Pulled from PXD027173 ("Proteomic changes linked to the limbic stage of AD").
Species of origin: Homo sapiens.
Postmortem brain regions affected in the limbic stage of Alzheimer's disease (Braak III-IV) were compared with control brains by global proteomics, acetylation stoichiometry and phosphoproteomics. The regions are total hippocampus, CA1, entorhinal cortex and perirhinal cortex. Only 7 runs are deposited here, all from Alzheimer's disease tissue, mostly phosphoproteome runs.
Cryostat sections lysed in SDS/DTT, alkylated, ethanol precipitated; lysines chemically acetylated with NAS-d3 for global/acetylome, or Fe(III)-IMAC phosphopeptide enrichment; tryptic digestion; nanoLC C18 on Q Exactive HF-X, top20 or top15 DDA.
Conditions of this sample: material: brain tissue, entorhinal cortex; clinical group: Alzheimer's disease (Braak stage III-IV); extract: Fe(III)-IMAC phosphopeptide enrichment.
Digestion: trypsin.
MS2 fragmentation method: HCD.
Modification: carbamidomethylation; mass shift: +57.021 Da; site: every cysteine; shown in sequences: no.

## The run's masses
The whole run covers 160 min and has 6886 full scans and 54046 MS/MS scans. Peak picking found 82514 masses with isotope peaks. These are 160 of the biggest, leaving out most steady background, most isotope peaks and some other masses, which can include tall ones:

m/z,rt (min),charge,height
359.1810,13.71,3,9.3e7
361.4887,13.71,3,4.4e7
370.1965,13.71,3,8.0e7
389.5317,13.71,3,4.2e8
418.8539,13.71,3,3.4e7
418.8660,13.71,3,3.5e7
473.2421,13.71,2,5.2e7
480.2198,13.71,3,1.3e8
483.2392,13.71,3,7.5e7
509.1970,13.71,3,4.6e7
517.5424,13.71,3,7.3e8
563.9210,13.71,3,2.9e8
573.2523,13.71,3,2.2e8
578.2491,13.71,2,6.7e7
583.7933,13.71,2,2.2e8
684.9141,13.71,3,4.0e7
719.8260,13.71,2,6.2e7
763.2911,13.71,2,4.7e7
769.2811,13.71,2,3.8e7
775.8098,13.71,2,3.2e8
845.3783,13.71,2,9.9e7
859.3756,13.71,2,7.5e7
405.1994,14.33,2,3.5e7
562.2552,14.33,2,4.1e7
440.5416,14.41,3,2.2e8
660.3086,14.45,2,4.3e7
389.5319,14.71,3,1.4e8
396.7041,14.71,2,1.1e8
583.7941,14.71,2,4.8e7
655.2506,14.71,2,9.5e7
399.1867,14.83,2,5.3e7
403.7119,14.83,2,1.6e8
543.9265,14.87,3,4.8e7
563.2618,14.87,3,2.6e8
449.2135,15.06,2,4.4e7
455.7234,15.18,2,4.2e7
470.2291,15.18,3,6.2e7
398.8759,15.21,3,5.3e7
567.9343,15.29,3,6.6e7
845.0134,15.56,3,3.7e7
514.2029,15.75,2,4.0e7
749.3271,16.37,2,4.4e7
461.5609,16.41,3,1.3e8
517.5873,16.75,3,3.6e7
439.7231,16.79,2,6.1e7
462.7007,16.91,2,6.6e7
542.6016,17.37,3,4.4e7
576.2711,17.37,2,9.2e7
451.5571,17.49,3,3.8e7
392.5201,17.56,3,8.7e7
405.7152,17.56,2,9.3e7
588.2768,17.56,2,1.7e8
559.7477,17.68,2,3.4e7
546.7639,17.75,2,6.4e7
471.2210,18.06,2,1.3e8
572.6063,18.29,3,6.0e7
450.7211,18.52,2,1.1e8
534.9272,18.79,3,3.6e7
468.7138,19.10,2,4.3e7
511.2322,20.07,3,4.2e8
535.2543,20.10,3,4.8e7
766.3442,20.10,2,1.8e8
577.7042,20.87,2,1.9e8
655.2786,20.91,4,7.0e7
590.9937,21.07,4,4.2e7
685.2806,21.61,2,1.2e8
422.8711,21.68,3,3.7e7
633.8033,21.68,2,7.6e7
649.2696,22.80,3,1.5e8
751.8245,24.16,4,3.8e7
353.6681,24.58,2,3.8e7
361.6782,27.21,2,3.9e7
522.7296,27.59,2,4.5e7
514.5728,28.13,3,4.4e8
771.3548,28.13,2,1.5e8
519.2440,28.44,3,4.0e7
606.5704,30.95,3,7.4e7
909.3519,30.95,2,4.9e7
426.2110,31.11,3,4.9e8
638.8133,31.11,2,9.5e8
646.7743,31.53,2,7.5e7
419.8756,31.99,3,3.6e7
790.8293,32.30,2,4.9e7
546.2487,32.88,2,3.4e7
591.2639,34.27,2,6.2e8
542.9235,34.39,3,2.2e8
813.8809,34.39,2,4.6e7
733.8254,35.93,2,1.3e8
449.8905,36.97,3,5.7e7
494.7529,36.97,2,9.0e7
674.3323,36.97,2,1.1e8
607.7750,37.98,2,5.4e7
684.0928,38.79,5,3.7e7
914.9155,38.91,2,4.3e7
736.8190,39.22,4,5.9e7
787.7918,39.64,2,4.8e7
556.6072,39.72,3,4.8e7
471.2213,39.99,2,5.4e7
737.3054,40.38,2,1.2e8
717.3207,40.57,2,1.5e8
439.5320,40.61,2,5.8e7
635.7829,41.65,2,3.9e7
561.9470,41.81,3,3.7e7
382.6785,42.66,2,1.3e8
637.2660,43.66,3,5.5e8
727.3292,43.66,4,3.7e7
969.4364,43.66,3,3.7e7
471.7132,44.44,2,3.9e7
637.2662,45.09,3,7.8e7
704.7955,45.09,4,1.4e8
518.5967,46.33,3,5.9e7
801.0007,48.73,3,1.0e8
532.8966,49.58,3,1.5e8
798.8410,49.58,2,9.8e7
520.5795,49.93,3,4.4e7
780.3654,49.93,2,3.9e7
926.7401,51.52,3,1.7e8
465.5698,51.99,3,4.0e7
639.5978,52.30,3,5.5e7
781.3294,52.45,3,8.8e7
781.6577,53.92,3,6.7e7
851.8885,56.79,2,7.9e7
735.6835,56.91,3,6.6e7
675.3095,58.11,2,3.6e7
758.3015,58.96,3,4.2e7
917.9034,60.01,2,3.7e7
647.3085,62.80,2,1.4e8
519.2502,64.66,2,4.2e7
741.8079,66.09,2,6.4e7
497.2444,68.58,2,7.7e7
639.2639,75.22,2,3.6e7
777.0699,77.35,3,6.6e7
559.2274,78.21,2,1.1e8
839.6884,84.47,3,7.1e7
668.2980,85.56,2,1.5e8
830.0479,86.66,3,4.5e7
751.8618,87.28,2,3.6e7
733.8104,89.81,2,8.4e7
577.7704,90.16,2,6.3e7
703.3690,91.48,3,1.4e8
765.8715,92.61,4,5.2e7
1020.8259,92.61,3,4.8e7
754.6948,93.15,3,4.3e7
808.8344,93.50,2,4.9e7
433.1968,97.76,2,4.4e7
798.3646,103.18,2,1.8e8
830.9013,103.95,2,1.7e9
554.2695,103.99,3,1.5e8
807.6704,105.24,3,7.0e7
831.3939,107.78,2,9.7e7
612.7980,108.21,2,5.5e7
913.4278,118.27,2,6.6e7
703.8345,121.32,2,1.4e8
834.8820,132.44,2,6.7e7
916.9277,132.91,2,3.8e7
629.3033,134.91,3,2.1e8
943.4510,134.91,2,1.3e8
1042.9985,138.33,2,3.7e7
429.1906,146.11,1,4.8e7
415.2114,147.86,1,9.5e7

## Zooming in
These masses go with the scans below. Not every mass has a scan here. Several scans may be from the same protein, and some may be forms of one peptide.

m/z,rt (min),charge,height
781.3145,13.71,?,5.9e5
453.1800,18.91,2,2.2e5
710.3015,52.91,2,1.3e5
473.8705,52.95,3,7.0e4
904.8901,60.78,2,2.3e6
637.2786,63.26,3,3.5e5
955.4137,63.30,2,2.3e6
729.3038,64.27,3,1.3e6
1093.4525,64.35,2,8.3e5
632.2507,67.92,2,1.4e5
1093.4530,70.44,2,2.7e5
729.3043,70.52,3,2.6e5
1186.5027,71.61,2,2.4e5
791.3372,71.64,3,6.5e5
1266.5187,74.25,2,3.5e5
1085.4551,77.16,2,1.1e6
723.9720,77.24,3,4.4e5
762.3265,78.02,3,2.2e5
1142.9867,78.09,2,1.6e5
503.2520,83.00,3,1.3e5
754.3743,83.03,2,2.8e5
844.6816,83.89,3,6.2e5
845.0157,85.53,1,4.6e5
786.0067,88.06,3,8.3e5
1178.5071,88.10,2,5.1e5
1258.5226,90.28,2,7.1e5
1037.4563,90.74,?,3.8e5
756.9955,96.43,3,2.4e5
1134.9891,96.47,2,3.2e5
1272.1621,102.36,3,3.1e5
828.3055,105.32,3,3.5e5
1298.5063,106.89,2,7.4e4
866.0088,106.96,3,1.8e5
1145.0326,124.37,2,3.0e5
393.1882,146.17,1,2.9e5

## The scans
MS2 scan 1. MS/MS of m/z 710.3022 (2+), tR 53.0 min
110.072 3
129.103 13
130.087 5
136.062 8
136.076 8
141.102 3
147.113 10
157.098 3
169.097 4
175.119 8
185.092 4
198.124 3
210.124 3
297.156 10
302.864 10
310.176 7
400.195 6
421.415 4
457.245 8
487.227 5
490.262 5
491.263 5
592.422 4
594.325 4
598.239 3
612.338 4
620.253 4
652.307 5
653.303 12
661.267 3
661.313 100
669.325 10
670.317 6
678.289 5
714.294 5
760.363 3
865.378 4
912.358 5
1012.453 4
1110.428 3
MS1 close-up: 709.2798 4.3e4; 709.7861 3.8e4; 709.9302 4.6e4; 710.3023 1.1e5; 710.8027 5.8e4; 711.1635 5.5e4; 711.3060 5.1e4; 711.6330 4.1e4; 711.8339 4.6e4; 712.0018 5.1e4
Explained peaks: {"129.103": "y1-18", "130.087": "y1-17", "136.076": "Imm-Y", "147.113": "y1", "157.098": "internal SP-28", "185.092": "internal SP", "310.176": "y2", "400.195": "b3", "457.245": "y3", "487.227": "b4", "653.303": "b6-98", "661.313": "precursor-98^2", "669.325": "y5", "865.378": "b8-98", "1012.453": "b9-98", "1110.428": "b9"}
Rank 1: RQDSPS[+79.9663]PDFYK (0.95)
Source protein: Protocadherin gamma-C5 (PCDHGC5, Q9Y5F6)

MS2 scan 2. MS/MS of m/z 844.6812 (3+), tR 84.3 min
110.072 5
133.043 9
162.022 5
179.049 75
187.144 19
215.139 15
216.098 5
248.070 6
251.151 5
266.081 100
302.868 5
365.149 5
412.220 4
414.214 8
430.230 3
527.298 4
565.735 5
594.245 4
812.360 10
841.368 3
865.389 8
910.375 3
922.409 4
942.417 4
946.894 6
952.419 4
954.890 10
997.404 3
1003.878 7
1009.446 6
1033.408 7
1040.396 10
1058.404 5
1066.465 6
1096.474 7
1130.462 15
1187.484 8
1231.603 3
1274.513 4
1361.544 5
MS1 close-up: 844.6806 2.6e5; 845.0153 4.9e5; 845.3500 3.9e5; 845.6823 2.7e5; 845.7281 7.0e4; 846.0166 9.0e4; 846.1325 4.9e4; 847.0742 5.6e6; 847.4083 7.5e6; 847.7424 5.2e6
Explained peaks: {"110.072": "Imm-H", "133.043": "Imm-C(cam)", "179.049": "y1", "187.144": "a2", "215.139": "b2", "216.098": "internal SQ", "248.070": "y2-18", "266.081": "y2", "365.149": "y3", "412.220": "b4-18", "430.230": "b4", "565.735": "y10^2", "594.245": "y11^2", "1033.408": "y9", "1040.396": "b10-18", "1058.404": "b10", "1066.465": "y10-64", "1130.462": "y10", "1187.484": "y11", "1274.513": "y12", "1361.544": "y13"}
Rank 1: TLSQSSES[+79.9663]GTLSSGPPGHTM[+15.9949]EVSC (0.30); else TLSQSS[+79.9663]ESGTLSSGPPGHTM[+15.9949]EVSC (0.30); else TLSQS[+79.9663]SESGTLSSGPPGHTM[+15.9949]EVSC (0.25); else anything else (0.15)
Source protein: Protein NDRG2 (NDRG2, Q9UN36)

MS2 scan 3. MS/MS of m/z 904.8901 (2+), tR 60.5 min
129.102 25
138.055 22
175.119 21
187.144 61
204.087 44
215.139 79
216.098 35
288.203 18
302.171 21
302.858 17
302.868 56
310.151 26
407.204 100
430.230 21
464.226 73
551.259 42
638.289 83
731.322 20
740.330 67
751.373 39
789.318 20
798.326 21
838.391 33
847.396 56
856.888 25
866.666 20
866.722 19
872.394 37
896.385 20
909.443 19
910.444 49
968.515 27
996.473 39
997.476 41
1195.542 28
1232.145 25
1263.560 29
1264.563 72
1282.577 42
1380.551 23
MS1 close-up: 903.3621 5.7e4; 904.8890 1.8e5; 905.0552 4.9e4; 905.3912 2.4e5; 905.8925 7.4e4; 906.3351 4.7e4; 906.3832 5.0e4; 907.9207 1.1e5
Explained peaks: {"187.144": "a2", "215.139": "b2", "216.098": "internal SQ", "302.171": "b3", "310.151": "y3", "407.204": "y4", "430.230": "b4", "464.226": "y5", "551.259": "y6", "638.289": "y7", "751.373": "y8", "909.443": "y10", "996.473": "y11", "997.476": "y11 isotope"}
Rank 1: TLSQS[+79.9663]SESGTLSSGPPGH (0.75); else TLSQSS[+79.9663]ESGTLSSGPPGH (0.25)
Source protein: Protein NDRG2 (NDRG2, Q9UN36)

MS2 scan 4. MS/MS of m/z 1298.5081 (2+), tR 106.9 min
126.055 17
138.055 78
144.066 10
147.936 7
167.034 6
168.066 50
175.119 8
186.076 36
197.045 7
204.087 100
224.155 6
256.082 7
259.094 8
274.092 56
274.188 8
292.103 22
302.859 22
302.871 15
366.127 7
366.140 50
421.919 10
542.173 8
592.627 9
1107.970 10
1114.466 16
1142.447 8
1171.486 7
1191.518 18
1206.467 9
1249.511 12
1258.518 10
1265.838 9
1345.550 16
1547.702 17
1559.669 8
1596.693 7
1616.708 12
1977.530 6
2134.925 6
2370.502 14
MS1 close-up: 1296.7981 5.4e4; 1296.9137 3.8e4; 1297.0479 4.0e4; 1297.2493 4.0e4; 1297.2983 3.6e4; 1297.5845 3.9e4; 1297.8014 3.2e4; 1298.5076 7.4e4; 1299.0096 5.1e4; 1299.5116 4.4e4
Explained peaks: {"1114.466": "y10", "1142.447": "y22-98^2", "1171.486": "y11", "1249.511": "precursor-98^2", "1258.518": "y12", "1345.550": "y13", "1559.669": "y15", "1616.708": "y16"}
Rank 1: TLSQS[+79.9663]S[+79.9663]ESGTLSSGPPGHTMEVSC (0.20); else TLS[+79.9663]QSS[+79.9663]ESGTLSSGPPGHTMEVSC (0.15); else TLS[+79.9663]QS[+79.9663]SESGTLSSGPPGHTMEVSC (0.15); else TLSQS[+79.9663]SES[+79.9663]GTLSSGPPGHTMEVSC (0.10); else anything else (0.40)
Source protein: Protein NDRG2 (NDRG2, Q9UN36), if the peptide is right

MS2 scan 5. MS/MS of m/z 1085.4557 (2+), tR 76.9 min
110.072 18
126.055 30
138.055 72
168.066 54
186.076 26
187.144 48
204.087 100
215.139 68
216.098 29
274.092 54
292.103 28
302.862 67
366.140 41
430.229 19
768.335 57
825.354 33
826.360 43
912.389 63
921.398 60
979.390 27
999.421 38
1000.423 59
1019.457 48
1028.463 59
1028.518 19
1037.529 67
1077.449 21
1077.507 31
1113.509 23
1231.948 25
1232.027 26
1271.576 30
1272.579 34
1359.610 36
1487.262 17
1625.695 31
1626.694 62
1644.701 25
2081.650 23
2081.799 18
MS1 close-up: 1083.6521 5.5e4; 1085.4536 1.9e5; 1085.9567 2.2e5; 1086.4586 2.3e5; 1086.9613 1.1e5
Explained peaks: {"110.072": "Imm-H", "187.144": "a2", "215.139": "b2", "430.229": "b4", "768.335": "y7", "825.354": "y8", "912.389": "y9", "999.421": "y10"}
Rank 1: TLSQSSES[+79.9663]GTLSSGPPGHTME (0.30); else TLSQS[+79.9663]SESGTLSSGPPGHTME (0.20); else TLSQSS[+79.9663]ESGTLSSGPPGHTME (0.20); else TLSQSSESGT[+79.9663]LSSGPPGHTME (0.15)
Source protein: Protein NDRG2 (NDRG2, Q9UN36)

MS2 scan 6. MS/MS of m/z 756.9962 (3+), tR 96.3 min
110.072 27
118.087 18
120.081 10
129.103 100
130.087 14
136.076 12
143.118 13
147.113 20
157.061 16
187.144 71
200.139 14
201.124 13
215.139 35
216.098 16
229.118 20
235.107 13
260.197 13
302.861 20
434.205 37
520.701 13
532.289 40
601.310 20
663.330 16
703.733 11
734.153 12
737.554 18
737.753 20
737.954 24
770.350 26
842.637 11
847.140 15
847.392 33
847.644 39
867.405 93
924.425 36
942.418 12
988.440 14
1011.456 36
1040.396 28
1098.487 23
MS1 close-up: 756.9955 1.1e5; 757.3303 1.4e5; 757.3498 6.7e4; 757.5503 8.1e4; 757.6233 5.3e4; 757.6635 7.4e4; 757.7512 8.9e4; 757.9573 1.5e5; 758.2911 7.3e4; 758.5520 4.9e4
Explained peaks: {"110.072": "Imm-H", "118.087": "y1", "187.144": "a2", "201.124": "internal LS", "215.139": "b2", "216.098": "internal QS", "229.118": "y2-18", "434.205": "y8^2", "770.350": "y7", "867.405": "y8", "924.425": "y9", "1011.456": "y10", "1040.396": "b10-18", "1098.487": "y11"}
Rank 1: TLS[+79.9663]QSSESGTLSSGPPGHTMEV (0.25); else TLSQS[+79.9663]SESGTLSSGPPGHTMEV (0.20); else TLSQSS[+79.9663]ESGTLSSGPPGHTMEV (0.20); else TLSQSSES[+79.9663]GTLSSGPPGHTMEV (0.15); else anything else (0.20)
Source protein: Protein NDRG2 (NDRG2, Q9UN36)

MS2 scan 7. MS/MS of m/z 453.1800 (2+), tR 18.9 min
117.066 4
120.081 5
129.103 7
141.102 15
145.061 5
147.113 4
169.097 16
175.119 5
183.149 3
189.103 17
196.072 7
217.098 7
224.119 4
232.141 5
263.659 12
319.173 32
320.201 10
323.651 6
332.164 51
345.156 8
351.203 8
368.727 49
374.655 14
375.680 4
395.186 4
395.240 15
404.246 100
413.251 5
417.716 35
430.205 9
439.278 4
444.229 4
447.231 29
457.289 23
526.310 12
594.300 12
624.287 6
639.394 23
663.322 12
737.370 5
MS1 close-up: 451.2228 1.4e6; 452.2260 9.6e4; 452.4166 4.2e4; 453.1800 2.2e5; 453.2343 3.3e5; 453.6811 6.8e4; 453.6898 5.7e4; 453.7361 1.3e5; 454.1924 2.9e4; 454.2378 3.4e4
Explained peaks: {"117.066": "a2", "120.081": "Imm-F", "145.061": "b2", "175.119": "y1", "224.119": "y4^2", "232.141": "y2", "319.173": "y3", "332.164": "y6-98^2", "375.680": "y7-98^2", "430.205": "y4-17", "447.231": "y4", "594.300": "y5", "663.322": "y6-98"}
Rank 1: GSS[+79.9663]FQSGR (0.99)
Source protein: Exocyst complex component 2 (EXOC2, Q96KP1)

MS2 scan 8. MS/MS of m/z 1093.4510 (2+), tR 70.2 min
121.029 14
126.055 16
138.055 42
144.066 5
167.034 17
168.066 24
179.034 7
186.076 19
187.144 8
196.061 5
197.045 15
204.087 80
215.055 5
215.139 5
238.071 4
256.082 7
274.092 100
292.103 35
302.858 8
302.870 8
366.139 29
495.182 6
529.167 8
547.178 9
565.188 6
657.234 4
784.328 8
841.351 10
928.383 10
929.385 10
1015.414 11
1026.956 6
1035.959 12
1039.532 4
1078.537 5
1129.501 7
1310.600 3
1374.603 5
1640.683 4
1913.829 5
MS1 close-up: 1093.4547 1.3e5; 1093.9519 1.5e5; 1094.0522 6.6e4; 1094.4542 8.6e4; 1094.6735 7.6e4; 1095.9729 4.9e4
Explained peaks: {"187.144": "a2", "215.139": "b2", "784.328": "y7", "841.351": "y8", "928.383": "y9", "929.385": "y9 isotope", "1015.414": "y10"}
Rank 1: TLSQSSES[+79.9663]GTLSSGPPGHTM[+15.9949]E (0.20); else TLSQSSESGT[+79.9663]LSSGPPGHTM[+15.9949]E (0.20); else TLSQS[+79.9663]SESGTLSSGPPGHTM[+15.9949]E (0.15); else TLS[+79.9663]QSSESGTLSSGPPGHTM[+15.9949]E (0.10); else anything else (0.35)
Source protein: Protein NDRG2 (NDRG2, Q9UN36), if the peptide is right

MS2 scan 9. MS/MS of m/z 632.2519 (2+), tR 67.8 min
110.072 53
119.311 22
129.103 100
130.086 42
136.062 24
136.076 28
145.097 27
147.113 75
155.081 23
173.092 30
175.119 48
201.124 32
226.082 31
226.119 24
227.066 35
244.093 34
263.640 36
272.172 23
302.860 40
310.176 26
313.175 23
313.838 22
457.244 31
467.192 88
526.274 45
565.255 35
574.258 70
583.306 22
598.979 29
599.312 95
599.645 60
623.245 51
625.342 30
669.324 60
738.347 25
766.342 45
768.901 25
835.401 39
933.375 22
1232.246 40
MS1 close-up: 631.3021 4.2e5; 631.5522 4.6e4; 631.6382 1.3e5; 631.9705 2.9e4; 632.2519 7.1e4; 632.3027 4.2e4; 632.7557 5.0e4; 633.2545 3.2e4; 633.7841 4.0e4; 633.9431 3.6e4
Against scan 1, the neutral mass is about 156.10 Da lighter. The peaks in common include scan 1's y1, y2, y3 and y5. Shifted by that mass: that scan's b3 to 244.093 (b2 here).
Explained peaks: {"129.103": "y1-18", "130.086": "y1-17", "136.076": "Imm-Y", "147.113": "y1", "226.082": "b2-18", "227.066": "b2-17", "244.093": "b2", "310.176": "y2", "457.244": "y3", "467.192": "y7^2", "623.245": "precursor-18^2", "669.324": "y5", "738.347": "y6-98", "835.401": "y7-98", "933.375": "y7"}
Rank 1: QDSPS[+79.9663]PDFYK (0.99)
Source protein: Protocadherin gamma-C5 (PCDHGC5, Q9Y5F6)

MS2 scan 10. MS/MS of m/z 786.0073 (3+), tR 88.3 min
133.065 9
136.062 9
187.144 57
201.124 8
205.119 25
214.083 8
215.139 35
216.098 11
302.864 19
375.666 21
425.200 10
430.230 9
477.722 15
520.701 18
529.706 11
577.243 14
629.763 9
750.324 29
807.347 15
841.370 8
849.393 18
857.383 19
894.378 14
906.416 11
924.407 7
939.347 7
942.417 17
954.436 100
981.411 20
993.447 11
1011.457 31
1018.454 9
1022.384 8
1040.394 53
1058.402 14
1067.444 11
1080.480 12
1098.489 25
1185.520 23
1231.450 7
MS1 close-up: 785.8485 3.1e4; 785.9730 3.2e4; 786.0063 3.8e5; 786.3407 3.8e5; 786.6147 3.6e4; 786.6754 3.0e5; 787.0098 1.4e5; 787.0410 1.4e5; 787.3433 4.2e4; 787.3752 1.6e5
Explained peaks: {"187.144": "a2", "201.124": "internal LS", "205.119": "y2", "215.139": "b2", "216.098": "internal SQ", "430.230": "b4", "477.722": "y9^2", "857.383": "y8", "939.347": "b9-18", "954.436": "y9", "993.447": "y10-18", "1011.457": "y10", "1040.394": "b10-18", "1058.402": "b10", "1067.444": "b21-18^2", "1080.480": "y11-18", "1098.489": "y11", "1185.520": "y12"}
Rank 1: TLSQSS[+79.9663]ESGTLSSGPPGHTMEVS (0.35); else TLSQS[+79.9663]SESGTLSSGPPGHTMEVS (0.35); else TLSQSSES[+79.9663]GTLSSGPPGHTMEVS (0.20); else anything else (0.10)
Source protein: Protein NDRG2 (NDRG2, Q9UN36)

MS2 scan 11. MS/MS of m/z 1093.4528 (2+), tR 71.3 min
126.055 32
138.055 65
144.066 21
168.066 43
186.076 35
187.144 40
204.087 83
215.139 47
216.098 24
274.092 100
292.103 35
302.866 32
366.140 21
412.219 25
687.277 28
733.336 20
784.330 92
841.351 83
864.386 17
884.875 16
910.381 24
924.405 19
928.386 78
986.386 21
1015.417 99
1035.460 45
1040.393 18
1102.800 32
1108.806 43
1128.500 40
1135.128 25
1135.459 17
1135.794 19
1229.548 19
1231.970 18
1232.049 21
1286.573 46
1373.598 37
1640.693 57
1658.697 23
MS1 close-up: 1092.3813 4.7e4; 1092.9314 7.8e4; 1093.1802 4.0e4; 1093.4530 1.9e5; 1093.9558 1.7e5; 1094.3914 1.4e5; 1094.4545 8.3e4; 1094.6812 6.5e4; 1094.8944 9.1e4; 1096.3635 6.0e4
Explained peaks: {"187.144": "a2", "215.139": "b2", "216.098": "internal SQ", "412.219": "b4-18", "687.277": "y6", "784.330": "y7", "841.351": "y8", "864.386": "y9-64", "910.381": "y9-18", "928.386": "y9", "986.386": "y19^2", "1015.417": "y10", "1040.393": "b10-18", "1128.500": "y11", "1229.548": "y12", "1286.573": "y13", "1373.598": "y14", "1658.697": "y17-98"}
Rank 1: TLSQS[+79.9663]SESGTLSSGPPGHTM[+15.9949]E (0.55); else TLSQSS[+79.9663]ESGTLSSGPPGHTM[+15.9949]E (0.20); else TLS[+79.9663]QSSESGTLSSGPPGHTM[+15.9949]E (0.15); else TLSQSSES[+79.9663]GTLSSGPPGHTM[+15.9949]E (0.05)
Source protein: Protein NDRG2 (NDRG2, Q9UN36)

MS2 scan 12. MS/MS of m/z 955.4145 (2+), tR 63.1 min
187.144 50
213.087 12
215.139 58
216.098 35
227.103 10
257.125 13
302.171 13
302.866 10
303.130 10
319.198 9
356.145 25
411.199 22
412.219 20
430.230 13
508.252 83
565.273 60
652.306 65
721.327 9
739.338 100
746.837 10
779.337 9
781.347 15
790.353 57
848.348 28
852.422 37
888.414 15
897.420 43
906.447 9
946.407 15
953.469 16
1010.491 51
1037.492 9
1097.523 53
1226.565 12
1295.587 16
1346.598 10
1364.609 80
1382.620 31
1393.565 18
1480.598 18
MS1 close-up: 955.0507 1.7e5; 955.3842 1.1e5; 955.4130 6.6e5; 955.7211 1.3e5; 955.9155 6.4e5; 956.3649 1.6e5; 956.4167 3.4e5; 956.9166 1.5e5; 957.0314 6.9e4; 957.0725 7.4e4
Explained peaks: {"187.144": "a2", "215.139": "b2", "216.098": "internal SQ", "257.125": "y2", "302.171": "b3", "303.130": "internal SQS", "411.199": "y4", "412.219": "b4-18", "430.230": "b4", "508.252": "y5", "565.273": "y6", "652.306": "y7", "721.327": "y8-18", "739.338": "y8", "848.348": "y17^2", "852.422": "y9", "946.407": "precursor-18^2", "953.469": "y10", "1010.491": "y11", "1097.523": "y12", "1226.565": "y13", "1295.587": "y14-98", "1382.620": "y15-98", "1393.565": "y14", "1480.598": "y15"}
Rank 1: TLSQSS[+79.9663]ESGTLSSGPPGHT (0.90); else TLSQS[+79.9663]SESGTLSSGPPGHT (0.05)
Source protein: Protein NDRG2 (NDRG2, Q9UN36)

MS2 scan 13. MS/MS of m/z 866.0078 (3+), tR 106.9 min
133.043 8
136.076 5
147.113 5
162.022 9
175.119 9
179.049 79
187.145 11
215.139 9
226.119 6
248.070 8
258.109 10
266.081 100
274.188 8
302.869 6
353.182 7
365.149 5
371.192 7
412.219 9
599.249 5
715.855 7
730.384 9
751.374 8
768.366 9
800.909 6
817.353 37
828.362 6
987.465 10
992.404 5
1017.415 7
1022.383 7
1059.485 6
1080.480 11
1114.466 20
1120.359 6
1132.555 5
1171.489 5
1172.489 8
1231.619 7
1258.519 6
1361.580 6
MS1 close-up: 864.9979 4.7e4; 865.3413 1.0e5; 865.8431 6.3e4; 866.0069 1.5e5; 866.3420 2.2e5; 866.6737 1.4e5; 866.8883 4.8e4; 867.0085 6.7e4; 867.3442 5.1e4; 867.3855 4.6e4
Explained peaks: {"133.043": "Imm-C(cam)", "179.049": "y1", "187.145": "a2", "215.139": "b2", "248.070": "y2-18", "266.081": "y2", "365.149": "y3", "412.219": "b4-98", "1017.415": "y9", "1114.466": "y10", "1120.359": "b10-18", "1171.489": "y11", "1258.519": "y12"}
Rank 1: TLS[+79.9663]QSS[+79.9663]ESGTLSSGPPGHTMEVSC (0.15); else TLS[+79.9663]QSSES[+79.9663]GTLSSGPPGHTMEVSC (0.10); else TLS[+79.9663]QS[+79.9663]SESGTLSSGPPGHTMEVSC (0.10); else TLSQS[+79.9663]SES[+79.9663]GTLSSGPPGHTMEVSC (0.10); else anything else (0.55)
Source protein: Protein NDRG2 (NDRG2, Q9UN36), if the peptide is right

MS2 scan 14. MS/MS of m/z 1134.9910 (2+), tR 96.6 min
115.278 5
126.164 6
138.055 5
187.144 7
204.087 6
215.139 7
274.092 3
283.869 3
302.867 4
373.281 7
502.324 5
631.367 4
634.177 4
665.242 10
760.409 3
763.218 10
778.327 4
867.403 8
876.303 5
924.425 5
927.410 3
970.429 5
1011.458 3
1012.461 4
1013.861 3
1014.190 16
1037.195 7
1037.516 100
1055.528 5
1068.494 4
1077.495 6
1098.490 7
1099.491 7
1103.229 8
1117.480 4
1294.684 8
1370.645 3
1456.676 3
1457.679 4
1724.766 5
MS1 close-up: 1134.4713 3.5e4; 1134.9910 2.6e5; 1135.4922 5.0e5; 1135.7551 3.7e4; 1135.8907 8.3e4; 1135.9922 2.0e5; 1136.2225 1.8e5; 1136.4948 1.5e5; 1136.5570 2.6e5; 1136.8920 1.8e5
Explained peaks: {"187.144": "a2", "215.139": "b2", "867.403": "y8", "924.425": "y9", "1011.458": "y10", "1012.461": "y10 isotope", "1098.490": "y11", "1099.491": "y11 isotope", "1456.676": "y15", "1457.679": "y15 isotope"}
Rank 1: TLSQSS[+79.9663]ESGTLSSGPPGHTMEV (0.30); else TLS[+79.9663]QSSESGTLSSGPPGHTMEV (0.25); else TLSQS[+79.9663]SESGTLSSGPPGHTMEV (0.25); else anything else (0.20)
Source protein: Protein NDRG2 (NDRG2, Q9UN36), if the peptide is right

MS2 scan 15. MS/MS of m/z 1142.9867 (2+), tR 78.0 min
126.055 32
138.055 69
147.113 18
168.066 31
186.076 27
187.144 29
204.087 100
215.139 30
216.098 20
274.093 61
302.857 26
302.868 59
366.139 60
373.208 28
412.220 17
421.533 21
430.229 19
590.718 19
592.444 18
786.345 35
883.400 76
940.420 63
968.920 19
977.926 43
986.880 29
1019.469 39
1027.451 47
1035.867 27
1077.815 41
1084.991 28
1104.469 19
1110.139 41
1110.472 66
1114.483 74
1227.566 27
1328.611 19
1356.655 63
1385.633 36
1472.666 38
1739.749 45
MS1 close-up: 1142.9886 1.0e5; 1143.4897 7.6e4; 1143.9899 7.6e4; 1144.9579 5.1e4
Compared with scan 12, the neutral mass is about 375.14 Da heavier. Recurring here: scan 12's b2 and b4. Moved by the same mass: that scan's y4 to 786.345 (y7 here), y5 to 883.400 (y8 here), y6 to 940.420 (y9 here), y7 to 1027.451 (y10 here), y8 to 1114.483 (y11 here).
Explained peaks: {"187.144": "a2", "215.139": "b2", "412.220": "b4-18", "430.229": "b4", "786.345": "y7", "883.400": "y8", "940.420": "y9", "1027.451": "y10", "1114.483": "y11", "1227.566": "y12", "1328.611": "y13", "1385.633": "y14", "1472.666": "y15"}
Rank 1: TLSQS[+79.9663]SESGTLSSGPPGHTM[+15.9949]EV (0.55); else TLSQSS[+79.9663]ESGTLSSGPPGHTM[+15.9949]EV (0.20); else TLSQS[+79.9663]SESGTLSSGPP[+15.9949]GHTMEV (0.15)
Source protein: Protein NDRG2 (NDRG2, Q9UN36)

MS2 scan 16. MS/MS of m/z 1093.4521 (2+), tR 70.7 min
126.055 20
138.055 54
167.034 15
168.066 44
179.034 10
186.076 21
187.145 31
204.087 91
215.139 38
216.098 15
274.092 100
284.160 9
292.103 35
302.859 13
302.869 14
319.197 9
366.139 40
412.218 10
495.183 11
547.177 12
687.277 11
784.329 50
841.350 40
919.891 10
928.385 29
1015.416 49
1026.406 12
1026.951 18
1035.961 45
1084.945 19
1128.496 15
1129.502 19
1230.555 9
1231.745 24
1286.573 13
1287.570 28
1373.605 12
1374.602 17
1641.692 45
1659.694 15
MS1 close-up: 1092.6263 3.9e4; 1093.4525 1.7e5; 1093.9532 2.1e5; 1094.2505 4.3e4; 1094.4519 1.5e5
Explained peaks: {"187.145": "a2", "215.139": "b2", "284.160": "b3-18", "412.218": "b4-18", "687.277": "y6", "784.329": "y7", "841.350": "y8", "928.385": "y9", "1015.416": "y10", "1084.945": "precursor-17^2", "1128.496": "y11", "1129.502": "y11 isotope", "1286.573": "y13", "1373.605": "y14", "1374.602": "y14 isotope"}
Rank 1: TLSQS[+79.9663]SESGTLSSGPPGHTM[+15.9949]E (0.30); else TLS[+79.9663]QSSESGTLSSGPPGHTM[+15.9949]E (0.30); else TLSQSS[+79.9663]ESGTLSSGPPGHTM[+15.9949]E (0.20); else TLSQS[+79.9663]SESGTLSSGPP[+15.9949]GHTME (0.10)
Source protein: Protein NDRG2 (NDRG2, Q9UN36)

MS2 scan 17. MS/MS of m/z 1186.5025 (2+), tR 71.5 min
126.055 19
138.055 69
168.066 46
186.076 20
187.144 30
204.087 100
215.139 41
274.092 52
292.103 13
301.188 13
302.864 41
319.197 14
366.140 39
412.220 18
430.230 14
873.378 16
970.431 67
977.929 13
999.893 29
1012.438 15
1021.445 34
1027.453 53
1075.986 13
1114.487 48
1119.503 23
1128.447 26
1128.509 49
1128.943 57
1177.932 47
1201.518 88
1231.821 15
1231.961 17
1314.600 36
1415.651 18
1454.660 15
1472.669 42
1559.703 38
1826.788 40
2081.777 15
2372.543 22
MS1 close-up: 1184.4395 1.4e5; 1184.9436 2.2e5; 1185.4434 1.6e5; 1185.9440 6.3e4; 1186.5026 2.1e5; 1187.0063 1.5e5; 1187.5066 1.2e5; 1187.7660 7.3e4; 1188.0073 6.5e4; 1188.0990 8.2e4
Compared with scan 12, the neutral mass is about 462.18 Da heavier. Recurring here: that scan's b2 and b4. Moved by the same mass: scan 12's y4 to 873.378 (y8 here), y5 to 970.431 (y9 here), y6 to 1027.453 (y10 here), y7 to 1114.487 (y11 here), y8 to 1201.518 (y12 here).
Explained peaks: {"187.144": "a2", "215.139": "b2", "412.220": "b4-18", "430.230": "b4", "873.378": "y8", "970.431": "y9", "1027.453": "y10", "1114.487": "y11", "1201.518": "y12", "1314.600": "y13", "1415.651": "y14", "1454.660": "y15-18", "1472.669": "y15", "1559.703": "y16"}
Rank 1: TLSQS[+79.9663]SESGTLSSGPPGHTM[+15.9949]EVS (0.65); else TLSQSS[+79.9663]ESGTLSSGPPGHTM[+15.9949]EVS (0.20); else TLSQS[+79.9663]SESGTLSSGPP[+15.9949]GHTMEVS (0.10)
Source protein: Protein NDRG2 (NDRG2, Q9UN36)

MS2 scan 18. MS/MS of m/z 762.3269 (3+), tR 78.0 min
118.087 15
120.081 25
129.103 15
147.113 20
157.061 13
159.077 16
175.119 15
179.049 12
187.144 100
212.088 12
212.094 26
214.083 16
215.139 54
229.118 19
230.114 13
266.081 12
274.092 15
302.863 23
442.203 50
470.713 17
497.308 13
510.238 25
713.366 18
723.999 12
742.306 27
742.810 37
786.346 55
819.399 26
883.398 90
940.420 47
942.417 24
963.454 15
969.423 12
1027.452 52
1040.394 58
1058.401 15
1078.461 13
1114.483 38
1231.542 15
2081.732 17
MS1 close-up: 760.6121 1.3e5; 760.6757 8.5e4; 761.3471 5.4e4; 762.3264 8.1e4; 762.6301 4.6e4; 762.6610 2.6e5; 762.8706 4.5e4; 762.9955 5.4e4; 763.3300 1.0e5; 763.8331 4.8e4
Explained peaks: {"118.087": "y1", "159.077": "internal GT", "187.144": "a2", "215.139": "b2", "229.118": "y2-18", "442.203": "y8^2", "470.713": "y9^2", "786.346": "y7", "819.399": "y8-64", "883.398": "y8", "940.420": "y9", "963.454": "y10-64", "1027.452": "y10", "1040.394": "b10-18", "1058.401": "b10", "1114.483": "y11"}
Rank 1: TLSQS[+79.9663]SESGTLSSGPPGHTM[+15.9949]EV (0.25); else TLS[+79.9663]QSSESGTLSSGPPGHTM[+15.9949]EV (0.20); else TLSQSS[+79.9663]ESGTLSSGPPGHTM[+15.9949]EV (0.20); else TLSQSSES[+79.9663]GTLSSGPPGHTM[+15.9949]EV (0.15); else anything else (0.20)
Source protein: Protein NDRG2 (NDRG2, Q9UN36), if the peptide is right

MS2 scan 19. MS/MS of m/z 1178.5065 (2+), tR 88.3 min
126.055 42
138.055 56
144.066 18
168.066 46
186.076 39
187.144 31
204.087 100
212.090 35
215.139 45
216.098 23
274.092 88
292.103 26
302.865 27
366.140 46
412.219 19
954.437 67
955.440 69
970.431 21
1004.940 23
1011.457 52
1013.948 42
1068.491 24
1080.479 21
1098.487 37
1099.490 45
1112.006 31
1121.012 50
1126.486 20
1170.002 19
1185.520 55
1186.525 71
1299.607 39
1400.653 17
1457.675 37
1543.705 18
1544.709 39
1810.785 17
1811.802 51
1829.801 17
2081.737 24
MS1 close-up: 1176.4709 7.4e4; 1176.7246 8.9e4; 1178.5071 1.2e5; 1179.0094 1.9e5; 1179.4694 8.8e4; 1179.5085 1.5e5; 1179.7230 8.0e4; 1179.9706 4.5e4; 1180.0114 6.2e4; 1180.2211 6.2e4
Explained peaks: {"187.144": "a2", "215.139": "b2", "412.219": "b4-98", "954.437": "y9", "955.440": "y9 isotope", "1011.457": "y10", "1080.479": "y11-18", "1098.487": "y11", "1099.490": "y11 isotope", "1170.002": "precursor-17^2", "1185.520": "y12", "1186.525": "y12 isotope", "1543.705": "y16"}
Rank 1: TLS[+79.9663]QSSESGTLSSGPPGHTMEVS (0.40); else TLSQS[+79.9663]SESGTLSSGPPGHTMEVS (0.30); else TLSQSS[+79.9663]ESGTLSSGPPGHTMEVS (0.15); else anything else (0.15)
Source protein: Protein NDRG2 (NDRG2, Q9UN36)

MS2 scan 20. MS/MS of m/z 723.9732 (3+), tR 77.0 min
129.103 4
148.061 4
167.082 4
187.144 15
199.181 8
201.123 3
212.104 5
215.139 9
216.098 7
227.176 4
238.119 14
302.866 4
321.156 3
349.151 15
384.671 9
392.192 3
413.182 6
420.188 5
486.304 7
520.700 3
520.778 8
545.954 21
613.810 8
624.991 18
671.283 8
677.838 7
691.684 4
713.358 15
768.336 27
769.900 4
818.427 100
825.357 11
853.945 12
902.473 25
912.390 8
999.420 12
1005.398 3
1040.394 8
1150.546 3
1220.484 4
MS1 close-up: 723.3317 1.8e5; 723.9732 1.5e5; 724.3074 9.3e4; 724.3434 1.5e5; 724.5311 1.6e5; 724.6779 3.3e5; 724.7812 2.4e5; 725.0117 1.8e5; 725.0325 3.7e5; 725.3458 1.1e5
Explained peaks: {"148.061": "y1", "187.144": "a2", "215.139": "b2", "384.671": "y7^2", "413.182": "y8^2", "671.283": "y6", "768.336": "y7", "825.357": "y8", "912.390": "y9", "999.420": "y10", "1040.394": "b10-18"}
Rank 1: TLSQSSES[+79.9663]GTLSSGPPGHTME (0.25); else TLSQSS[+79.9663]ESGTLSSGPPGHTME (0.20); else TLSQS[+79.9663]SESGTLSSGPPGHTME (0.20); else TLS[+79.9663]QSSESGTLSSGPPGHTME (0.20); else anything else (0.15)
Source protein: Protein NDRG2 (NDRG2, Q9UN36)

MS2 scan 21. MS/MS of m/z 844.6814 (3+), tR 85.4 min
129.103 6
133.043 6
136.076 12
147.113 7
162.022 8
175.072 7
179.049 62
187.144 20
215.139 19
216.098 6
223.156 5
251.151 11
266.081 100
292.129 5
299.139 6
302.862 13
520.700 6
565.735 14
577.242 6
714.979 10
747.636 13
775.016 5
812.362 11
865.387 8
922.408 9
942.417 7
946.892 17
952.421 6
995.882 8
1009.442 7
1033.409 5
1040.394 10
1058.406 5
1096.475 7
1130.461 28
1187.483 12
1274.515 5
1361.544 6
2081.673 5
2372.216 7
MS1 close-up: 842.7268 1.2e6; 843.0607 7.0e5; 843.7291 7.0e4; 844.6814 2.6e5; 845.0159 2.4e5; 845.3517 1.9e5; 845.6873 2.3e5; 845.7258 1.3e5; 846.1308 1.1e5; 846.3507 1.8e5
Explained peaks: {"133.043": "Imm-C(cam)", "175.072": "internal SS", "179.049": "y1", "187.144": "a2", "215.139": "b2", "216.098": "internal QS", "266.081": "y2", "565.735": "y10^2", "1033.409": "y9", "1040.394": "b10-18", "1058.406": "b10", "1130.461": "y10", "1187.483": "y11", "1274.515": "y12", "1361.544": "y13"}
Rank 1: TLS[+79.9663]QSSESGTLSSGPPGHTM[+15.9949]EVSC (0.25); else TLSQS[+79.9663]SESGTLSSGPPGHTM[+15.9949]EVSC (0.25); else TLSQSS[+79.9663]ESGTLSSGPPGHTM[+15.9949]EVSC (0.20); else TLSQSSES[+79.9663]GTLSSGPPGHTM[+15.9949]EVSC (0.15); else anything else (0.15)
Source protein: Protein NDRG2 (NDRG2, Q9UN36)

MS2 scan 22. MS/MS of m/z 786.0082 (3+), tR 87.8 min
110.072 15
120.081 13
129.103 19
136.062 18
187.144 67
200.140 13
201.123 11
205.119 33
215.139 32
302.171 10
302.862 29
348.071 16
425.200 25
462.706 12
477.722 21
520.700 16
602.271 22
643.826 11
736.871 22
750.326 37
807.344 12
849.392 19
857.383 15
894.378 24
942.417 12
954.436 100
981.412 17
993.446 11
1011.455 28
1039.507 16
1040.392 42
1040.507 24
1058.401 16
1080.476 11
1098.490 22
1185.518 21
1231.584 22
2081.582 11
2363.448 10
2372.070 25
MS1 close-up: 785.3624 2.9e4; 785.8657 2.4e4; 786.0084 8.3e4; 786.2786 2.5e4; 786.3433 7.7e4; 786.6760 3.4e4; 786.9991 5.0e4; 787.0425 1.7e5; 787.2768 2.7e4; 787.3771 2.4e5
Explained peaks: {"110.072": "Imm-H", "187.144": "a2", "201.123": "internal LS", "205.119": "y2", "215.139": "b2", "302.171": "b3", "477.722": "y9^2", "857.383": "y8", "954.436": "y9", "993.446": "y10-18", "1011.455": "y10", "1040.392": "b10-18", "1058.401": "b10", "1080.476": "y11-18", "1098.490": "y11", "1185.518": "y12"}
Rank 1: TLSQS[+79.9663]SESGTLSSGPPGHTMEVS (0.35); else TLSQSS[+79.9663]ESGTLSSGPPGHTMEVS (0.30); else TLSQSSES[+79.9663]GTLSSGPPGHTMEVS (0.20); else anything else (0.15)
Source protein: Protein NDRG2 (NDRG2, Q9UN36)

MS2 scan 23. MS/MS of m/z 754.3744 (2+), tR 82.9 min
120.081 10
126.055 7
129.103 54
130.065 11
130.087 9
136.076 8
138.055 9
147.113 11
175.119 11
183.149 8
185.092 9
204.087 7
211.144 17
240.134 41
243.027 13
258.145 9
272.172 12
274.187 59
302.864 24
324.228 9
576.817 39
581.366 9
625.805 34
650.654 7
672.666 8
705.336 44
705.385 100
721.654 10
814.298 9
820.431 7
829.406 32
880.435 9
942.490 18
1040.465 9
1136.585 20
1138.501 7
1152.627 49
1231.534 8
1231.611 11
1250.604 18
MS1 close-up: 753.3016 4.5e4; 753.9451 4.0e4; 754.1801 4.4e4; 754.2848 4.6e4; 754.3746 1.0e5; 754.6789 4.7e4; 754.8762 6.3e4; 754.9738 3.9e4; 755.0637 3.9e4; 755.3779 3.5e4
Explained peaks: {"175.119": "y1", "183.149": "internal PL-28", "211.144": "internal PL", "240.134": "b2-18", "258.145": "b2", "274.187": "y2", "324.228": "internal PLI", "576.817": "y10-98^2", "581.366": "b5", "625.805": "y10^2", "705.385": "precursor-98^2", "814.298": "y6", "829.406": "y7-98", "942.490": "y8-98", "1040.465": "y8", "1136.585": "b10-98", "1152.627": "y10-98", "1250.604": "y10"}
Rank 1: KEPLIIS[+79.9663]EEDVR (0.99)
Source protein: Cadherin-18 (CDH18, Q13634)

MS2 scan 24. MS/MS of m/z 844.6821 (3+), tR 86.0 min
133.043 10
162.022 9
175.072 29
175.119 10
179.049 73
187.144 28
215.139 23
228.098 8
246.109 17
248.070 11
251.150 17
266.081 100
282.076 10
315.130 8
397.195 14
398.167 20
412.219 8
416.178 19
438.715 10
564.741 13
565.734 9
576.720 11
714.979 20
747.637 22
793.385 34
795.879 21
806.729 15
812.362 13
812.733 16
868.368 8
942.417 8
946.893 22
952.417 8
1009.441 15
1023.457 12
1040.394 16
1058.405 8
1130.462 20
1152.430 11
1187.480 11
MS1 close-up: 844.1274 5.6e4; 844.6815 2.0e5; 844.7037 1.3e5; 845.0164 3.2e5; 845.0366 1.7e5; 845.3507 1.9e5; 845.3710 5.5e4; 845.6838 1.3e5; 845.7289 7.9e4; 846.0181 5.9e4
Explained peaks: {"133.043": "Imm-C(cam)", "175.072": "internal SS", "179.049": "y1", "187.144": "a2", "215.139": "b2", "228.098": "internal SGT-18", "246.109": "internal SGT", "248.070": "y2-18", "266.081": "y2", "412.219": "b4-98", "565.734": "y10^2", "1040.394": "b10-18", "1058.405": "b10", "1130.462": "y10", "1187.480": "y11"}
Rank 1: TLS[+79.9663]QSSESGTLSSGPPGHTM[+15.9949]EVSC (0.30); else TLSQSSES[+79.9663]GTLSSGPPGHTM[+15.9949]EVSC (0.20); else TLSQSS[+79.9663]ESGTLSSGPPGHTM[+15.9949]EVSC (0.20); else TLSQS[+79.9663]SESGTLSSGPPGHTM[+15.9949]EVSC (0.15); else anything else (0.15)
Source protein: Protein NDRG2 (NDRG2, Q9UN36)

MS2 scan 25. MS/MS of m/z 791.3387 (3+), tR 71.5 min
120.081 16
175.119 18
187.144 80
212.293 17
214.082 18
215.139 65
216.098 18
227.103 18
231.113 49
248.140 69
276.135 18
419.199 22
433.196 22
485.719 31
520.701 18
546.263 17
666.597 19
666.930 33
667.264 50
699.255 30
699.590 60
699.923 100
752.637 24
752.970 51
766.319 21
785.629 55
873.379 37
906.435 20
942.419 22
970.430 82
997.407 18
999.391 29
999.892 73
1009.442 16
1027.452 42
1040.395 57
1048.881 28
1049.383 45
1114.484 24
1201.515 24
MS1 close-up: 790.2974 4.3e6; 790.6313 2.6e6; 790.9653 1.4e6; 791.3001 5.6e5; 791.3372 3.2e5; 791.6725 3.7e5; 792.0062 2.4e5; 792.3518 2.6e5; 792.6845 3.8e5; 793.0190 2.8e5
Explained peaks: {"187.144": "a2", "215.139": "b2", "485.719": "y9^2", "873.379": "y8", "906.435": "y9-64", "970.430": "y9", "1009.442": "y10-18", "1027.452": "y10", "1040.395": "b10-18", "1114.484": "y11", "1201.515": "y12"}
Rank 1: TLSQS[+79.9663]SESGTLSSGPPGHTM[+15.9949]EVS (0.25); else TLS[+79.9663]QSSESGTLSSGPPGHTM[+15.9949]EVS (0.25); else TLSQSS[+79.9663]ESGTLSSGPPGHTM[+15.9949]EVS (0.20); else TLSQSSES[+79.9663]GTLSSGPPGHTM[+15.9949]EVS (0.15); else anything else (0.15)
Source protein: Protein NDRG2 (NDRG2, Q9UN36), if the peptide is right

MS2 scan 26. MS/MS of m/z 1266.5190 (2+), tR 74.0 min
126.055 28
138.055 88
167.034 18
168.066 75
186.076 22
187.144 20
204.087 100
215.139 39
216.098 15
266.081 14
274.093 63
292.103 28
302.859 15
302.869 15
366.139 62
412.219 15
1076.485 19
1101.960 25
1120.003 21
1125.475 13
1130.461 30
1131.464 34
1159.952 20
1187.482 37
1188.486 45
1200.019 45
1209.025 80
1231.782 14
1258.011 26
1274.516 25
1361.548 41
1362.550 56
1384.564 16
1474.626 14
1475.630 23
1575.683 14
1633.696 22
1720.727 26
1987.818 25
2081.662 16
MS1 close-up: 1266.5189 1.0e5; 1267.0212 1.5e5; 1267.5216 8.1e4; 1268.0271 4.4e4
Explained peaks: {"187.144": "a2", "215.139": "b2", "266.081": "y2", "412.219": "b4-18", "1125.475": "b22-17^2", "1130.461": "y10", "1131.464": "y10 isotope", "1187.482": "y11", "1188.486": "y11 isotope", "1258.011": "precursor-17^2", "1274.516": "y12", "1361.548": "y13", "1362.550": "y13 isotope", "1384.564": "b14-18", "1474.626": "y14", "1475.630": "y14 isotope", "1575.683": "y15"}
Rank 1: TLSQSSES[+79.9663]GTLSSGPPGHTM[+15.9949]EVSC (0.25); else TLSQS[+79.9663]SESGTLSSGPPGHTM[+15.9949]EVSC (0.20); else TLSQSS[+79.9663]ESGTLSSGPPGHTM[+15.9949]EVSC (0.20); else TLS[+79.9663]QSSESGTLSSGPPGHTM[+15.9949]EVSC (0.20); else anything else (0.15)
Source protein: Protein NDRG2 (NDRG2, Q9UN36)

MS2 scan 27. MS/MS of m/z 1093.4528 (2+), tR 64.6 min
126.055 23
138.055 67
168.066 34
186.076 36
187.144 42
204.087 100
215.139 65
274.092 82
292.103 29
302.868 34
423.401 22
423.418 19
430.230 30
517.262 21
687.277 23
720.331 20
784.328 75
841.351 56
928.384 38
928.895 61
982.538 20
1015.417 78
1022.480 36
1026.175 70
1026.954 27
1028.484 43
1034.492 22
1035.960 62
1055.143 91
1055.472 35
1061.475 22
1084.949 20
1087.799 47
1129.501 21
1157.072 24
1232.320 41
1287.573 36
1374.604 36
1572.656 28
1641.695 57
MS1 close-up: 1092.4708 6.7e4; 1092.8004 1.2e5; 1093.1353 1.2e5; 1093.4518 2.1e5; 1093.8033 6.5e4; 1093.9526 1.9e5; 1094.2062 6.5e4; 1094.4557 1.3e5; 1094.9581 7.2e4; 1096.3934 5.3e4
Explained peaks: {"187.144": "a2", "215.139": "b2", "430.230": "b4", "517.262": "b5", "687.277": "y6", "720.331": "y7-64", "784.328": "y7", "841.351": "y8", "928.384": "y9", "1015.417": "y10", "1084.949": "precursor-17^2"}
Rank 1: TLSQSSES[+79.9663]GTLSSGPPGHTM[+15.9949]E (0.40); else TLSQSS[+79.9663]ESGTLSSGPPGHTM[+15.9949]E (0.25); else TLSQSSESGT[+79.9663]LSSGPPGHTM[+15.9949]E (0.20); else TLSQSS[+79.9663]ESGTLSSGPP[+15.9949]GHTME (0.05); else anything else (0.10)
Source protein: Protein NDRG2 (NDRG2, Q9UN36)

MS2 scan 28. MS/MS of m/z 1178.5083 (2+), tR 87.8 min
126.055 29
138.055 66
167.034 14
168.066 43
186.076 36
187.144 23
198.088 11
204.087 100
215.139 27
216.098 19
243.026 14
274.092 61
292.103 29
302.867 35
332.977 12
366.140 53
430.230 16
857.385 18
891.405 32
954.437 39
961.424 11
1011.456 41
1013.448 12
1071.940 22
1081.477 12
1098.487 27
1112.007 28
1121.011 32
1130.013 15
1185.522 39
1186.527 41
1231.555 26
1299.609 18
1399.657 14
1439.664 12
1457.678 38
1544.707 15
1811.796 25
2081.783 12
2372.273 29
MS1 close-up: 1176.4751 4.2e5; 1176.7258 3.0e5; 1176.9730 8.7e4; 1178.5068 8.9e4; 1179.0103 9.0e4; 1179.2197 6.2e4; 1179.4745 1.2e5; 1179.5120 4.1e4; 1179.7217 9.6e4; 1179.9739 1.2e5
Explained peaks: {"187.144": "a2", "215.139": "b2", "430.230": "b4", "857.385": "y8", "954.437": "y9", "1011.456": "y10", "1098.487": "y11", "1185.522": "y12", "1186.527": "y12 isotope", "1399.657": "y14"}
Rank 1: TLSQS[+79.9663]SESGTLSSGPPGHTMEVS (0.35); else TLSQSS[+79.9663]ESGTLSSGPPGHTMEVS (0.30); else TLSQSSES[+79.9663]GTLSSGPPGHTMEVS (0.20); else anything else (0.15)
Source protein: Protein NDRG2 (NDRG2, Q9UN36)

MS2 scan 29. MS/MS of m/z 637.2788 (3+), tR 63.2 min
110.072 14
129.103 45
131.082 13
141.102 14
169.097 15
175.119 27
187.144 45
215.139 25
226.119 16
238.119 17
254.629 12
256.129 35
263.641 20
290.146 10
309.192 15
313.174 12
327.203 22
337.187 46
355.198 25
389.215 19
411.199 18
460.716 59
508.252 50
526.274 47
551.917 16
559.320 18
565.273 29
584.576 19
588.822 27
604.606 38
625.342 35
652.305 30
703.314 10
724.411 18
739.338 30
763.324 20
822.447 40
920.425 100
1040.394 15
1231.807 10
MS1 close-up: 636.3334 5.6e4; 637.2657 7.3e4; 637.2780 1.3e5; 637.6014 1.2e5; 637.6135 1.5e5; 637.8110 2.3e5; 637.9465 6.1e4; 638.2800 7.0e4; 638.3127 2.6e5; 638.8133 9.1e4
Explained peaks: {"110.072": "Imm-H", "187.144": "a2", "215.139": "b2", "254.629": "y5^2", "411.199": "y4", "508.252": "y5", "565.273": "y6", "652.305": "y7", "739.338": "y8", "1040.394": "b10-18"}
Rank 1: TLSQS[+79.9663]SESGTLSSGPPGHT (0.25); else TLS[+79.9663]QSSESGTLSSGPPGHT (0.20); else TLSQSS[+79.9663]ESGTLSSGPPGHT (0.20); else TLSQSSES[+79.9663]GTLSSGPPGHT (0.20); else anything else (0.15)
Source protein: Protein NDRG2 (NDRG2, Q9UN36)

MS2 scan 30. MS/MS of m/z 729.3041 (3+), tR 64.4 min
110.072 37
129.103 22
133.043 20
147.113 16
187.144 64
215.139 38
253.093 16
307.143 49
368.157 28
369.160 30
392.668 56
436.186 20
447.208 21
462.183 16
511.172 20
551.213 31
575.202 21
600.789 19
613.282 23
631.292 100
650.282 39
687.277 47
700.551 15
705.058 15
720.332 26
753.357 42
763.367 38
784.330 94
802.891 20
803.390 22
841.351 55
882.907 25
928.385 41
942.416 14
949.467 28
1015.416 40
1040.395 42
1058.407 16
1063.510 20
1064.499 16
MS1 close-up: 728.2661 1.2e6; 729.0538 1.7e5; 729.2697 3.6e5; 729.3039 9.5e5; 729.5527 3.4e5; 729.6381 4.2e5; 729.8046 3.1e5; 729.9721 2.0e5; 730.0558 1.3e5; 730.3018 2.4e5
Explained peaks: {"110.072": "Imm-H", "187.144": "a2", "215.139": "b2", "392.668": "y7^2", "687.277": "y6", "720.332": "y7-64", "784.330": "y7", "841.351": "y8", "928.385": "y9", "1015.416": "y10", "1040.395": "b10-18", "1058.407": "b10", "1064.499": "y11-64"}
Rank 1: TLSQS[+79.9663]SESGTLSSGPPGHTM[+15.9949]E (0.20); else TLSQSS[+79.9663]ESGTLSSGPPGHTM[+15.9949]E (0.20); else TLS[+79.9663]QSSESGTLSSGPPGHTM[+15.9949]E (0.20); else TLSQSSES[+79.9663]GTLSSGPPGHTM[+15.9949]E (0.20); else anything else (0.20)
Source protein: Protein NDRG2 (NDRG2, Q9UN36), if the peptide is right

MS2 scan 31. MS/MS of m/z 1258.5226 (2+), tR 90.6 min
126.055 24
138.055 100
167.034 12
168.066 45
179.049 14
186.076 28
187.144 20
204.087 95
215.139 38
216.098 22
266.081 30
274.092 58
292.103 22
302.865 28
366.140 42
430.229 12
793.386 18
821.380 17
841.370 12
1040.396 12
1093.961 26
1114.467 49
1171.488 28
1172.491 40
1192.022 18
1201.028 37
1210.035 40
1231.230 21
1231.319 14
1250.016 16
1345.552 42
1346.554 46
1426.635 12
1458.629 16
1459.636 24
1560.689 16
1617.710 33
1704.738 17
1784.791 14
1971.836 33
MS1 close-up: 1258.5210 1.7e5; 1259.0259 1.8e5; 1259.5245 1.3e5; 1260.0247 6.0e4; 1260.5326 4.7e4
Explained peaks: {"179.049": "y1", "187.144": "a2", "215.139": "b2", "266.081": "y2", "430.229": "b4", "1040.396": "b10-18", "1114.467": "y10", "1171.488": "b11", "1172.491": "b11 isotope", "1250.016": "precursor-17^2", "1345.552": "b13", "1346.554": "b13 isotope", "1458.629": "y14", "1459.636": "y14 isotope"}
Rank 1: TLSQSSES[+79.9663]GTLSSGPPGHTMEVSC (0.35); else TLSQS[+79.9663]SESGTLSSGPPGHTMEVSC (0.25); else TLSQSS[+79.9663]ESGTLSSGPPGHTMEVSC (0.20); else anything else (0.20)
Source protein: Protein NDRG2 (NDRG2, Q9UN36)

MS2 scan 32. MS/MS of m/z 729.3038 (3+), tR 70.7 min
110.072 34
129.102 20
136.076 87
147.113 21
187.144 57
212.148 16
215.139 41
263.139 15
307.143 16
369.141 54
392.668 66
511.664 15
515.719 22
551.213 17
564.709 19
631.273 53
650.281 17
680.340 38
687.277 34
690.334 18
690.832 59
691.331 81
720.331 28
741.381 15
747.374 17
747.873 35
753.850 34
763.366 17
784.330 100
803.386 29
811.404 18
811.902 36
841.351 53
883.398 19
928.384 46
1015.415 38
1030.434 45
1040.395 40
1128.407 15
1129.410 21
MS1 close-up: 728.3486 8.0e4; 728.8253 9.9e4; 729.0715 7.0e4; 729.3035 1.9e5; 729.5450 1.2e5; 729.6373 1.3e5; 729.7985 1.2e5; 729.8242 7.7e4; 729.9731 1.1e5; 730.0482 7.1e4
Explained peaks: {"110.072": "Imm-H", "187.144": "a2", "215.139": "b2", "392.668": "y7^2", "687.277": "y6", "720.331": "y7-64", "784.330": "y7", "841.351": "y8", "928.384": "y9", "1015.415": "y10", "1040.395": "b10-18"}
Rank 1: TLSQS[+79.9663]SESGTLSSGPPGHTM[+15.9949]E (0.20); else TLSQSS[+79.9663]ESGTLSSGPPGHTM[+15.9949]E (0.20); else TLS[+79.9663]QSSESGTLSSGPPGHTM[+15.9949]E (0.20); else TLSQSSES[+79.9663]GTLSSGPPGHTM[+15.9949]E (0.20); else anything else (0.20)
Source protein: Protein NDRG2 (NDRG2, Q9UN36), if the peptide is right

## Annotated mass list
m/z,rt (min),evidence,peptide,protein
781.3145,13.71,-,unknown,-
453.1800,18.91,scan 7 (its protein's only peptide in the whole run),GSS[+79.9663]FQSGR,EXOC2 (rests on one peptide)
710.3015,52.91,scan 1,RQDSPS[+79.9663]PDFYK,PCDHGC5
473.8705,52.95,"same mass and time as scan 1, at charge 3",RQDSPS[+79.9663]PDFYK,PCDHGC5
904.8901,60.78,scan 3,TLSQS[+79.9663]SESGTLSSGPPGH (site uncertain),NDRG2
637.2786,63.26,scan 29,TLSQS[+79.9663]SESGTLSSGPPGHT (site uncertain),NDRG2
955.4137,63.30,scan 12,TLSQSS[+79.9663]ESGTLSSGPPGHT (site uncertain),NDRG2
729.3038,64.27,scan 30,TLSQS[+79.9663]SESGTLSSGPPGHTM[+15.9949]E (only a guess),"NDRG2, if the peptide is right"
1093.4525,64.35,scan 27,TLSQSSES[+79.9663]GTLSSGPPGHTM[+15.9949]E (site uncertain),NDRG2
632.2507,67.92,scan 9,QDSPS[+79.9663]PDFYK,PCDHGC5
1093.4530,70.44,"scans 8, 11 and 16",TLSQS[+79.9663]SESGTLSSGPPGHTM[+15.9949]E (site uncertain),NDRG2
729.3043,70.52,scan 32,TLSQS[+79.9663]SESGTLSSGPPGHTM[+15.9949]E (only a guess),"NDRG2, if the peptide is right"
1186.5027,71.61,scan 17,TLSQS[+79.9663]SESGTLSSGPPGHTM[+15.9949]EVS (site uncertain),NDRG2
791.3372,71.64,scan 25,TLSQS[+79.9663]SESGTLSSGPPGHTM[+15.9949]EVS (only a guess),"NDRG2, if the peptide is right"
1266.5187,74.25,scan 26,TLSQSSES[+79.9663]GTLSSGPPGHTM[+15.9949]EVSC (site uncertain),NDRG2
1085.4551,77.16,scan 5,TLSQSSES[+79.9663]GTLSSGPPGHTME (site uncertain),NDRG2
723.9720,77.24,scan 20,TLSQSSES[+79.9663]GTLSSGPPGHTME (site uncertain),NDRG2
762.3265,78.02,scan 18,TLSQS[+79.9663]SESGTLSSGPPGHTM[+15.9949]EV (only a guess),"NDRG2, if the peptide is right"
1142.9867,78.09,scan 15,TLSQS[+79.9663]SESGTLSSGPPGHTM[+15.9949]EV (site uncertain),NDRG2
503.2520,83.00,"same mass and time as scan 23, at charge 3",KEPLIIS[+79.9663]EEDVR,CDH18
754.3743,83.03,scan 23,KEPLIIS[+79.9663]EEDVR,CDH18
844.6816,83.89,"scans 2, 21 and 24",TLS[+79.9663]QSSESGTLSSGPPGHTM[+15.9949]EVSC (site uncertain),NDRG2
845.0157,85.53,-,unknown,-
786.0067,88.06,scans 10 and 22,TLSQS[+79.9663]SESGTLSSGPPGHTMEVS (site uncertain),NDRG2
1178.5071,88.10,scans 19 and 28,TLS[+79.9663]QSSESGTLSSGPPGHTMEVS (site uncertain),NDRG2
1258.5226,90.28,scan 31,TLSQSSES[+79.9663]GTLSSGPPGHTMEVSC (site uncertain),NDRG2
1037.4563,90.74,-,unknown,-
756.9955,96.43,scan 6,TLS[+79.9663]QSSESGTLSSGPPGHTMEV (site uncertain),NDRG2
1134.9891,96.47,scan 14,TLSQSS[+79.9663]ESGTLSSGPPGHTMEV (only a guess),"NDRG2, if the peptide is right"
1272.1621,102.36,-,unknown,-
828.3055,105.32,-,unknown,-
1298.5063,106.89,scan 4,TLSQS[+79.9663]S[+79.9663]ESGTLSSGPPGHTMEVSC (only a guess),"NDRG2, if the peptide is right"
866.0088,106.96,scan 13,TLS[+79.9663]QSS[+79.9663]ESGTLSSGPPGHTMEVSC (only a guess),"NDRG2, if the peptide is right"
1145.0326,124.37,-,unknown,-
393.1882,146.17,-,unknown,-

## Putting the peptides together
- Scans 1 and 9: 2 peptides of Protocadherin gamma-C5 (PCDHGC5, Q9Y5F6). These scans cover residues 733-743 of its 944 residues.
- Scans 2, 3, 5, 6, 10, 11, 12, 15, 16, 17, 19, 20, 21, 22, 24, 26, 27, 28, 29 and 31: 6 peptides of Protein NDRG2 (NDRG2, Q9UN36). These scans cover residues 348-371 of its 371 residues. Scans 4, 8, 13, 14, 18, 25, 30 and 32 may belong here too.